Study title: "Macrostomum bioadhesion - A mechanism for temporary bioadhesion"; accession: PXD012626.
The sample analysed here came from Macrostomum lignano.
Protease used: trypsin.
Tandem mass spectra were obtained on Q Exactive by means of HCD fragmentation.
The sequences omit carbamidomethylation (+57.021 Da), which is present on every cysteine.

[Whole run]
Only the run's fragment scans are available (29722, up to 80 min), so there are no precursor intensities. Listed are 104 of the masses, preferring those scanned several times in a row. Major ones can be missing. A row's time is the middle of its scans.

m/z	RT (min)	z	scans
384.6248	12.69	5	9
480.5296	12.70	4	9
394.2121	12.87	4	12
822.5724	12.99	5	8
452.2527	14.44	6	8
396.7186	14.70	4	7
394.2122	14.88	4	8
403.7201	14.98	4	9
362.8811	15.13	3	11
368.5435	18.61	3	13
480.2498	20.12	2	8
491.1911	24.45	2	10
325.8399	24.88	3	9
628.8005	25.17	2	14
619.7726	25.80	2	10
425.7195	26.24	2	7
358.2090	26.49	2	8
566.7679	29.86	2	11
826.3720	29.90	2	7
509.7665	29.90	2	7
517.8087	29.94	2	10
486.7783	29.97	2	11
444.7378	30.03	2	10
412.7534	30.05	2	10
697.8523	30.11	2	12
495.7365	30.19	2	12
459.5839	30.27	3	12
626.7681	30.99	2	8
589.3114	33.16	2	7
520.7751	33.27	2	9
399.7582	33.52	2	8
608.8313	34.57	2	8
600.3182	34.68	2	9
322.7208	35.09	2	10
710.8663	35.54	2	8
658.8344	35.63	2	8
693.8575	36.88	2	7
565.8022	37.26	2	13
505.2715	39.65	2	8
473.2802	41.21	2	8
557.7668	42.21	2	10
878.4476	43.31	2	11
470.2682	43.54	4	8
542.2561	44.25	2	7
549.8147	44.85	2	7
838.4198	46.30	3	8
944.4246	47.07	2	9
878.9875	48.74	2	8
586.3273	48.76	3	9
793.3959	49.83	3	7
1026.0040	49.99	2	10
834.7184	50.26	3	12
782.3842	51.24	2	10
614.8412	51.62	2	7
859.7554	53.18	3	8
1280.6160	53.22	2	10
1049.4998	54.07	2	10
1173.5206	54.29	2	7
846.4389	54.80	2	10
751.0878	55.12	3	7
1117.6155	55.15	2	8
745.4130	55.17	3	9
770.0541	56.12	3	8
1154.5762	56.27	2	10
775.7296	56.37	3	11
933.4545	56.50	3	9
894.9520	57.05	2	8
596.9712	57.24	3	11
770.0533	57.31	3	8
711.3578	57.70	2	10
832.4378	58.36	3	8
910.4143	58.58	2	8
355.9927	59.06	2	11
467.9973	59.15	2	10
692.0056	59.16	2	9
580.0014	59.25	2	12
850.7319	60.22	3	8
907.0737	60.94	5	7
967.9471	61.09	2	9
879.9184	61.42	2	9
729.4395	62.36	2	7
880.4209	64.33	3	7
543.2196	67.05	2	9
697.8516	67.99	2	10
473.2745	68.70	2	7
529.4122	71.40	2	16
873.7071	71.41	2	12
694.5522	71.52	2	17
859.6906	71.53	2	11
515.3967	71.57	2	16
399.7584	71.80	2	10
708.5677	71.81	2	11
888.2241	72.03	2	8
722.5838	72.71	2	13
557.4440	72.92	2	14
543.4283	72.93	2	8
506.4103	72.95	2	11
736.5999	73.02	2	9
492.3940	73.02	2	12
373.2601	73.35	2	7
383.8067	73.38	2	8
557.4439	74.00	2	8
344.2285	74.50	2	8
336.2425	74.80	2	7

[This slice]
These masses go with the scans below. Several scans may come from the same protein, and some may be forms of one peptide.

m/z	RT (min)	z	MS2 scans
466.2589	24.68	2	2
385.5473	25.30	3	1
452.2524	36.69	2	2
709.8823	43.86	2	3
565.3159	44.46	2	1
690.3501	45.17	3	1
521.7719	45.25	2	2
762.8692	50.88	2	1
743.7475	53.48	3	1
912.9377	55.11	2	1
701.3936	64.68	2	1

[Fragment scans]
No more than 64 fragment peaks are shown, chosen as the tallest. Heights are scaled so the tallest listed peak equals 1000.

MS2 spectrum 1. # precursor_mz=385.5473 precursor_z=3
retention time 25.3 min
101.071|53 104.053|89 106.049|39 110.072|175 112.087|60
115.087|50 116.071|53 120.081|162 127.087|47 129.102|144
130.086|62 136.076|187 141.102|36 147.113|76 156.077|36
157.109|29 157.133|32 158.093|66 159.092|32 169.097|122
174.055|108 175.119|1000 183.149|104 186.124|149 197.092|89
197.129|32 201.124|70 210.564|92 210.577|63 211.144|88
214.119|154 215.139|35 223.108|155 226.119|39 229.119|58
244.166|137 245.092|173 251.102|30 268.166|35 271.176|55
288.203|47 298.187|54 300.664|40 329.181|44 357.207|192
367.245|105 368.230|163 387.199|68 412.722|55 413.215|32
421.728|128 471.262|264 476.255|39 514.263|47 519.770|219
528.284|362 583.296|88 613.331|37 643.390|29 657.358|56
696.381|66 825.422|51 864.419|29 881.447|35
Peaks accounted for: 175.119 -> y1 | 528.284 -> y9²⁺ | 471.262 -> y8²⁺ | 519.770 -> y9-NH3²⁺ | 357.207 -> y6²⁺ | 214.119 -> b2 | 186.124 -> a2 | 421.728 -> y7²⁺ | 197.092 -> b2-NH3 | 583.296 -> y5-NH3 | 201.124 -> internal-VE-CO | 387.199 -> y3 | 158.093 -> y1-NH3 | 696.381 -> y6-NH3 | 112.087 -> imm R-NH3 | 229.119 -> internal-VE | 412.722 -> y7-H2O²⁺ | 825.422 -> y7-NH3 | 300.664 -> y5²⁺ | 413.215 -> y7-NH3²⁺ | 157.109 -> y1-H2O
Peptide: VNVELGRPDR
Conf.: 99%

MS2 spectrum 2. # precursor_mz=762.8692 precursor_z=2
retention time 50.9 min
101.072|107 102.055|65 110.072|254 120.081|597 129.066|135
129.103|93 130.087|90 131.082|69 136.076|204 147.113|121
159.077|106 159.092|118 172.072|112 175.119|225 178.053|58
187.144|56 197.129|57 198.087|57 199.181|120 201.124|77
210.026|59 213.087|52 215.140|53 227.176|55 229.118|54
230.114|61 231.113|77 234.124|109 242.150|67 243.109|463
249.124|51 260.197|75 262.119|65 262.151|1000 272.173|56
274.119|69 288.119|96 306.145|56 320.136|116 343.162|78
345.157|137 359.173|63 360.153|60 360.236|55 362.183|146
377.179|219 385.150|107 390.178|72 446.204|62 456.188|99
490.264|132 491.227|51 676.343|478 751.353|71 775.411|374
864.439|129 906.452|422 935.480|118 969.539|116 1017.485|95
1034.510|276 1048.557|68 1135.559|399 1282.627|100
Peaks accounted for: 262.151 -> y2 | 120.081 -> imm F | 676.343 -> y5 | 243.109 -> b3 | 906.452 -> y7 | 1135.559 -> y9 | 775.411 -> y6 | 1034.510 -> y8 | 175.119 -> y1 | 377.179 -> y3 | 362.183 -> a4 | 129.066 -> b2 | 490.264 -> y4 | 159.092 -> imm W | 172.072 -> internal-GN | 234.124 -> internal-NF-CO | 101.072 -> a2 | 1282.627 -> y10 | 1017.485 -> y8-NH3 | 201.124 -> internal-LD-CO | 231.113 -> internal-FT-H2O | 390.178 -> b4 | 262.119 -> internal-NF | 359.173 -> internal-QMV | 230.114 -> internal-TQ | 360.153 -> y3-NH3 | 229.118 -> internal-LD | 491.227 -> b5 | 249.124 -> internal-FT
Peptide: AGNFTQMVWLDSR
Conf.: 99%

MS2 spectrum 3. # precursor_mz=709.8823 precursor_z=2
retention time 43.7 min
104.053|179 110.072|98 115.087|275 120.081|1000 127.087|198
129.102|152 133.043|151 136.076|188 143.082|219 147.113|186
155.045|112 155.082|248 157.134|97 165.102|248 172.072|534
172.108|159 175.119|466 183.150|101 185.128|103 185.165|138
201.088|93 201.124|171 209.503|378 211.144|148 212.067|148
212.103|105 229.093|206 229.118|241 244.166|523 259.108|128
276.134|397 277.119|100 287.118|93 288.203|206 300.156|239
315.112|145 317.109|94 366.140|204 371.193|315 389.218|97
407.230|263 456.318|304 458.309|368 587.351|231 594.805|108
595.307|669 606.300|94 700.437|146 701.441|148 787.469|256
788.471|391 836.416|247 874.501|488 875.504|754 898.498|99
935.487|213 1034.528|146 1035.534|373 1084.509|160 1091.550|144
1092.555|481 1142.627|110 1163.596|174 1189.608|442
Peaks accounted for: no ion series assigned
Peptide: unassigned

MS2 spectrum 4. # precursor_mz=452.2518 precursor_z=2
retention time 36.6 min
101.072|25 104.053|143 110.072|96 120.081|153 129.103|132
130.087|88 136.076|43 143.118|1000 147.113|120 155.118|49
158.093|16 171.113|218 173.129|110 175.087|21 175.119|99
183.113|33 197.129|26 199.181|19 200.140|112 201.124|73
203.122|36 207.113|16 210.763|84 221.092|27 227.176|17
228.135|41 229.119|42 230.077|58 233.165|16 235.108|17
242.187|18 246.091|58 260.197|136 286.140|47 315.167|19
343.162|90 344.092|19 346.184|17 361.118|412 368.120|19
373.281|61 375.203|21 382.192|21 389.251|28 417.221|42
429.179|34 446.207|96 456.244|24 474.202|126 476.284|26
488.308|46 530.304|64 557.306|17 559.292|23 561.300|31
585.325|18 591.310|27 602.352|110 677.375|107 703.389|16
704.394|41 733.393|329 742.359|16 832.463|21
Peaks accounted for: 143.118 -> a2 | 361.118 -> internal-MND | 733.393 -> y6 | 171.113 -> b2 | 104.053 -> imm M | 260.197 -> y2 | 129.103 -> y1-H2O | 474.202 -> internal-MNDI | 147.113 -> y1 | 602.352 -> y5 | 343.162 -> internal-NDI | 130.087 -> y1-NH3 | 201.124 -> internal-DI-CO | 373.281 -> y3 | 246.091 -> internal-MN | 230.077 -> internal-ND | 488.308 -> y4 | 229.119 -> internal-DI | 456.244 -> internal-NDIL | 832.463 -> y7 | 199.181 -> internal-IL-CO | 585.325 -> y5-NH3 | 242.187 -> y2-H2O | 227.176 -> internal-IL
Peptide: AVMNDILK
Conf.: 99%

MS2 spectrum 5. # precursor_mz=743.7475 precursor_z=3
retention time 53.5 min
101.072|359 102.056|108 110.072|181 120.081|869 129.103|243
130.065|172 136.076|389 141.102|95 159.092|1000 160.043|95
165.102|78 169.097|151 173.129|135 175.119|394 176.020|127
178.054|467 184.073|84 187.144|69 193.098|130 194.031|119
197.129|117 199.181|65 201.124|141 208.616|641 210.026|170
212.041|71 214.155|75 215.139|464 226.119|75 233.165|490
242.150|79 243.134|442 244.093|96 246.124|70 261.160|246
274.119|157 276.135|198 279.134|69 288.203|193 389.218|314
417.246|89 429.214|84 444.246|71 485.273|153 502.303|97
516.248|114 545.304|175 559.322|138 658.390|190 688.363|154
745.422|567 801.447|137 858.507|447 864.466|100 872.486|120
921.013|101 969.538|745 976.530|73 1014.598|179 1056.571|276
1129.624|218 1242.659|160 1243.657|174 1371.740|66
Peaks accounted for: 120.081 -> imm F | 745.422 -> y6 | 233.165 -> a2 | 858.507 -> y7 | 175.119 -> y1 | 101.072 -> imm Q | 389.218 -> b3 | 261.160 -> b2 | 1129.624 -> y10 | 288.203 -> y2 | 658.390 -> y5 | 1014.598 -> y9 | 545.304 -> y4 | 485.273 -> b4-NH3 | 102.056 -> imm E | 921.013 -> y16²⁺ | 864.466 -> y15²⁺ | 502.303 -> b4 | 417.246 -> y3 | 976.530 -> y17-NH3²⁺ | 1371.740 -> b12
Peptide: IFQLLDQNKDGVISLQELR
Conf.: 99%

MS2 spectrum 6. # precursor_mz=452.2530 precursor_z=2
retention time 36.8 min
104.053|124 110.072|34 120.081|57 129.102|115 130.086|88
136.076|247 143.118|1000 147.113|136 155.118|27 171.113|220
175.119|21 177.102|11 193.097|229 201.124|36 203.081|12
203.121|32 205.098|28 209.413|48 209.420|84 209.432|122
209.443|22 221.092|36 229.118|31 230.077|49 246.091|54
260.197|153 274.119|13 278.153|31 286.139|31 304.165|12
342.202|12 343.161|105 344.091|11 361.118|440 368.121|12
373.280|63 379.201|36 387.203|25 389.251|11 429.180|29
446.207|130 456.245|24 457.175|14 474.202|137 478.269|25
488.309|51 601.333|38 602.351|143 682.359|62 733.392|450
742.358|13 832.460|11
Same precursor as scan 4 and at about the same time. Recurring here: that scan's b2, y1, y2, y3, y4, y5, y6 and y7.
Peaks accounted for: 143.118 -> a2 | 733.392 -> y6 | 361.118 -> internal-MND | 171.113 -> b2 | 260.197 -> y2 | 602.351 -> y5 | 474.202 -> internal-MNDI | 147.113 -> y1 | 104.053 -> imm M | 129.102 -> y1-H2O | 343.161 -> internal-NDI | 130.086 -> y1-NH3 | 373.280 -> y3 | 246.091 -> internal-MN | 488.309 -> y4 | 230.077 -> internal-ND | 201.124 -> internal-DI-CO | 229.118 -> internal-DI | 456.245 -> internal-NDIL | 342.202 -> internal-DIL | 832.460 -> y7
Peptide: AVMNDILK
Conf.: 99%

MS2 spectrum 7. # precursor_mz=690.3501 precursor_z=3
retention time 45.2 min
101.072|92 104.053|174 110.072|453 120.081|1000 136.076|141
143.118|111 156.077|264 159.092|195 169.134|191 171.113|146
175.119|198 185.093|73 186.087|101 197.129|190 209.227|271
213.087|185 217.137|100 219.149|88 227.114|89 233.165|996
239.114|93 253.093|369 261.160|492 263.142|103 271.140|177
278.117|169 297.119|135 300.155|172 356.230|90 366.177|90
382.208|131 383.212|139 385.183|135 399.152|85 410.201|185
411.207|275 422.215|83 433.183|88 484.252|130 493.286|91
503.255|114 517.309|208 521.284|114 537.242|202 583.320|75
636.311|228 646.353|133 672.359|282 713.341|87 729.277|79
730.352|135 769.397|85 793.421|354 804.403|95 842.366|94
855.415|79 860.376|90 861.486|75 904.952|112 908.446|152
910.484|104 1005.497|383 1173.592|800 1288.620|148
Peaks accounted for: 120.081 -> imm F | 233.165 -> a2 | 1173.592 -> y10 | 261.160 -> b2 | 110.072 -> imm H | 1005.497 -> y8 | 253.093 -> internal-HD | 793.421 -> y6 | 517.309 -> y4 | 175.119 -> y1 | 213.087 -> internal-DP | 271.140 -> internal-VGN | 908.446 -> y7 | 1288.620 -> y11 | 646.353 -> y5 | 503.255 -> y8²⁺ | 904.952 -> y16²⁺ | 101.072 -> imm Q | 366.177 -> internal-IHD | 713.341 -> y12²⁺ | 422.215 -> internal-GNIH | 855.415 -> y15²⁺ | 185.093 -> internal-DP-CO
Peptide: IFVGNIHDPAPDFETQLR
Conf.: 90%

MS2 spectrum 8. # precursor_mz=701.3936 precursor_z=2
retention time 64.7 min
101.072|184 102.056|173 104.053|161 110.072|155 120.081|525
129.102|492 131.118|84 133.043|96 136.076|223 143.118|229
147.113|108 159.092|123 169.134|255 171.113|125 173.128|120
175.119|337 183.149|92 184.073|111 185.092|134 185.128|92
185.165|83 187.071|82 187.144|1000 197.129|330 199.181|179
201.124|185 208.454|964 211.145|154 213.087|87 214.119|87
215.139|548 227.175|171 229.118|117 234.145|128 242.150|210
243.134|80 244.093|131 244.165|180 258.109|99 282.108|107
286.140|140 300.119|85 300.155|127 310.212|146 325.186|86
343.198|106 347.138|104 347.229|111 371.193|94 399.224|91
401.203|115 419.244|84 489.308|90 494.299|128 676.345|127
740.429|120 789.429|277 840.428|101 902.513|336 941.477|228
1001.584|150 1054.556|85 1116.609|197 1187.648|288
Peaks accounted for: 187.144 -> a2 | 215.139 -> b2 | 175.119 -> y1 | 902.513 -> y7 | 197.129 -> b2-H2O | 1187.648 -> y10 | 789.429 -> y6 | 1116.609 -> y9 | 101.072 -> imm Q | 102.056 -> imm E | 104.053 -> imm M | 1001.584 -> y8 | 286.140 -> internal-ADV | 676.345 -> y5 | 300.155 -> internal-LAD | 401.203 -> b4 | 371.193 -> internal-IQE | 399.224 -> internal-LADV | 419.244 -> y3
Peptide: TLADVIIQEMIR
Conf.: 50%
Close rivals: TLADVLIQEMIR [50%]

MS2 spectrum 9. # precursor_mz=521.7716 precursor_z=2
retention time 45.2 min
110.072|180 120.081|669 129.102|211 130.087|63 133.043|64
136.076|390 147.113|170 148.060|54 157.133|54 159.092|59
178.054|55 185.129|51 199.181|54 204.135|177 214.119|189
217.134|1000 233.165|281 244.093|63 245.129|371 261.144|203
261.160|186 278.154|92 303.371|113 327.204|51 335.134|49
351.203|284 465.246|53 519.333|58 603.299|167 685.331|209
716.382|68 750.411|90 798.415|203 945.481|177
Peaks accounted for: 217.134 -> a2 | 120.081 -> imm F | 136.076 -> imm Y | 245.129 -> b2 | 351.203 -> y3 | 233.165 -> internal-FL-CO | 129.102 -> y1-H2O | 685.331 -> y6 | 798.415 -> y7 | 261.160 -> internal-FL | 945.481 -> y8 | 204.135 -> y2 | 147.113 -> y1 | 130.087 -> y1-NH3 | 465.246 -> y4 | 335.134 -> internal-GYN
Peptide: PFLGYNFGK
Conf.: 90%

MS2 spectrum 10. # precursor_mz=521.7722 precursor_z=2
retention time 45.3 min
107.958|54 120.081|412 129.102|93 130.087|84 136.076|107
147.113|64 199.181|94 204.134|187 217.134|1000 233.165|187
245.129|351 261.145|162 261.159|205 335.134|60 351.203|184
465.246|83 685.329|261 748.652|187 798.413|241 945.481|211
Same precursor as scan 9 and at about the same time. Shared peaks include scan 9's b2, y1, y2, y3, y4, y6, y7 and y8.
Peaks accounted for: 217.134 -> a2 | 120.081 -> imm F | 245.129 -> b2 | 685.329 -> y6 | 798.413 -> y7 | 945.481 -> y8 | 261.159 -> internal-FL | 233.165 -> internal-FL-CO | 204.134 -> y2 | 351.203 -> y3 | 136.076 -> imm Y | 129.102 -> y1-H2O | 130.087 -> y1-NH3 | 465.246 -> y4 | 147.113 -> y1 | 335.134 -> internal-GYN
Peptide: PFLGYNFGK
Conf.: 90%

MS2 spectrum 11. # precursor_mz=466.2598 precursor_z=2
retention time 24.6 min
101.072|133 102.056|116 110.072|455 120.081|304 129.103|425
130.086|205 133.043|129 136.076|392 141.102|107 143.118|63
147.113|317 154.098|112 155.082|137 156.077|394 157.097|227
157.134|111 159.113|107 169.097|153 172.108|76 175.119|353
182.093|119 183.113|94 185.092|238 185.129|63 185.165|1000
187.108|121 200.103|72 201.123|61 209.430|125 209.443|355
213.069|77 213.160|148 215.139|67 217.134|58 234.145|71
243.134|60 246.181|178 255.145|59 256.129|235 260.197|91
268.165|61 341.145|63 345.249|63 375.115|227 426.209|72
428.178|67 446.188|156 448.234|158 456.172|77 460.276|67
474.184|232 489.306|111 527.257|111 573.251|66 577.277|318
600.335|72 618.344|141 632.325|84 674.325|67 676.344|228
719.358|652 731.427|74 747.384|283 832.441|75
Peaks accounted for: no ion series assigned
Peptide: no reliable match

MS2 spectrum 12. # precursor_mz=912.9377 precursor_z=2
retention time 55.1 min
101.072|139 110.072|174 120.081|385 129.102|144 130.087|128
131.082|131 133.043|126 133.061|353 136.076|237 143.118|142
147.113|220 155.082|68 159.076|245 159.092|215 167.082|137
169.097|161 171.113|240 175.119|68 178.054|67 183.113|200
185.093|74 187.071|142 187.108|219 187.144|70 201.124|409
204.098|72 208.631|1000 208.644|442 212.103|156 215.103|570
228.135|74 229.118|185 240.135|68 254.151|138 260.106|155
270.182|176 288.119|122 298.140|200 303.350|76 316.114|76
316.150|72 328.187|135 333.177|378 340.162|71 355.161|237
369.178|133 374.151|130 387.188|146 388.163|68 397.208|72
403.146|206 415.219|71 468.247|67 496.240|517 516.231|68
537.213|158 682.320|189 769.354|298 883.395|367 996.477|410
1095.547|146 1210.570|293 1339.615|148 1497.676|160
Peaks accounted for: 215.103 -> b2 | 496.240 -> y4 | 996.477 -> y8 | 333.177 -> y3 | 883.395 -> y7 | 769.354 -> y6 | 1210.570 -> y10 | 136.076 -> imm Y | 147.113 -> y1 | 187.108 -> a2 | 159.092 -> imm W | 403.146 -> internal-SAED | 682.320 -> y5 | 1497.676 -> y13 | 1339.615 -> y11 | 387.188 -> internal-DISA | 1095.547 -> y9 | 129.102 -> y1-H2O | 328.187 -> b3 | 130.087 -> y1-NH3 | 288.119 -> internal-SAE | 316.114 -> internal-AED | 397.208 -> b4-H2O | 316.150 -> y3-NH3 | 415.219 -> b4 | 388.163 -> internal-NSW | 468.247 -> b5-H2O
Peptide: VDISAEDVINSWYGEK
Conf.: 99%

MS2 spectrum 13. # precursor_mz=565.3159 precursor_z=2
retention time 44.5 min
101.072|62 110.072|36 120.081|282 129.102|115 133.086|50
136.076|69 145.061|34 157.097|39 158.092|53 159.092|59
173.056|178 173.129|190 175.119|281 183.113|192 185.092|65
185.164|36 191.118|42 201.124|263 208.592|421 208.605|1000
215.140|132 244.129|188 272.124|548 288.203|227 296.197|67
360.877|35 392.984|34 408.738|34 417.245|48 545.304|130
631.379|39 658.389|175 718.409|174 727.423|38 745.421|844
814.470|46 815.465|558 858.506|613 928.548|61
Relative to scan 5, the neutral mass is about 1099.60 Da lighter. Recurring here: that scan's y1, y2, y3, y4, y5, y6 and y7.
Peaks accounted for: 745.421 -> y6 | 858.506 -> y7 | 272.124 -> b3 | 175.119 -> y1 | 201.124 -> internal-IS | 288.203 -> y2 | 183.113 -> internal-IS-H2O | 173.129 -> internal-IS-CO | 244.129 -> a3 | 173.056 -> b2 | 658.389 -> y5 | 545.304 -> y4 | 129.102 -> internal-GV-CO | 101.072 -> imm Q | 158.092 -> y1-NH3 | 417.245 -> y3 | 157.097 -> internal-GV | 145.061 -> a2
Peptide: DGVISLQELR
Conf.: 99%

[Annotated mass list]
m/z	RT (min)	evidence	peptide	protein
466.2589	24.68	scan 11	unassigned	-
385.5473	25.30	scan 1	VNVELGRPDR	RRM domain-containing protein (A0A267EPG9)
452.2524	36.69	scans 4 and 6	AVMNDILK	EF-hand domain-containing protein (A0A267H1V9)
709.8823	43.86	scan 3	unassigned	-
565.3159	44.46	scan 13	DGVISLQELR	EF-hand domain-containing protein (A0A267H1V9)
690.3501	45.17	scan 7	IFVGNIHDPAPDFETQLR	RRM domain-containing protein (A0A267EPG9)
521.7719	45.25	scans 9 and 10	PFLGYNFGK	-
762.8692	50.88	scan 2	AGNFTQMVWLDSR	Golgi-associated plant pathogenesis-related protein 1 (A0A267EIY9)
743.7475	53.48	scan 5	IFQLLDQNKDGVISLQELR	EF-hand domain-containing protein (A0A267H1V9)
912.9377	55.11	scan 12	VDISAEDVINSWYGEK	Golgi-associated plant pathogenesis-related protein 1 (A0A267EIY9)
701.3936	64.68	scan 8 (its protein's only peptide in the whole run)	TLADVIIQEMIR (I or L uncertain)	G_PROTEIN_RECEP_F1_2 domain-containing protein (A0A1I8IJQ6) (rests on one peptide)

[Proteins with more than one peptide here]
- Scans 1 and 7: 2 peptides of RRM domain-containing protein (BOX15_Mlig009885g1, A0A267EPG9). These scans cover residues 4-21 and 67-76 of its 420 residues.
- Scans 2 and 12: 2 peptides of Golgi-associated plant pathogenesis-related protein 1 (BOX15_Mlig033836g1, A0A267EIY9). These scans cover residues 106-121 and 133-145 of its 420 residues.
- Scans 4, 5, 6 and 13: 3 peptides of EF-hand domain-containing protein (BOX15_Mlig030782g1, A0A267H1V9). These scans cover residues 87-113 of its 153 residues.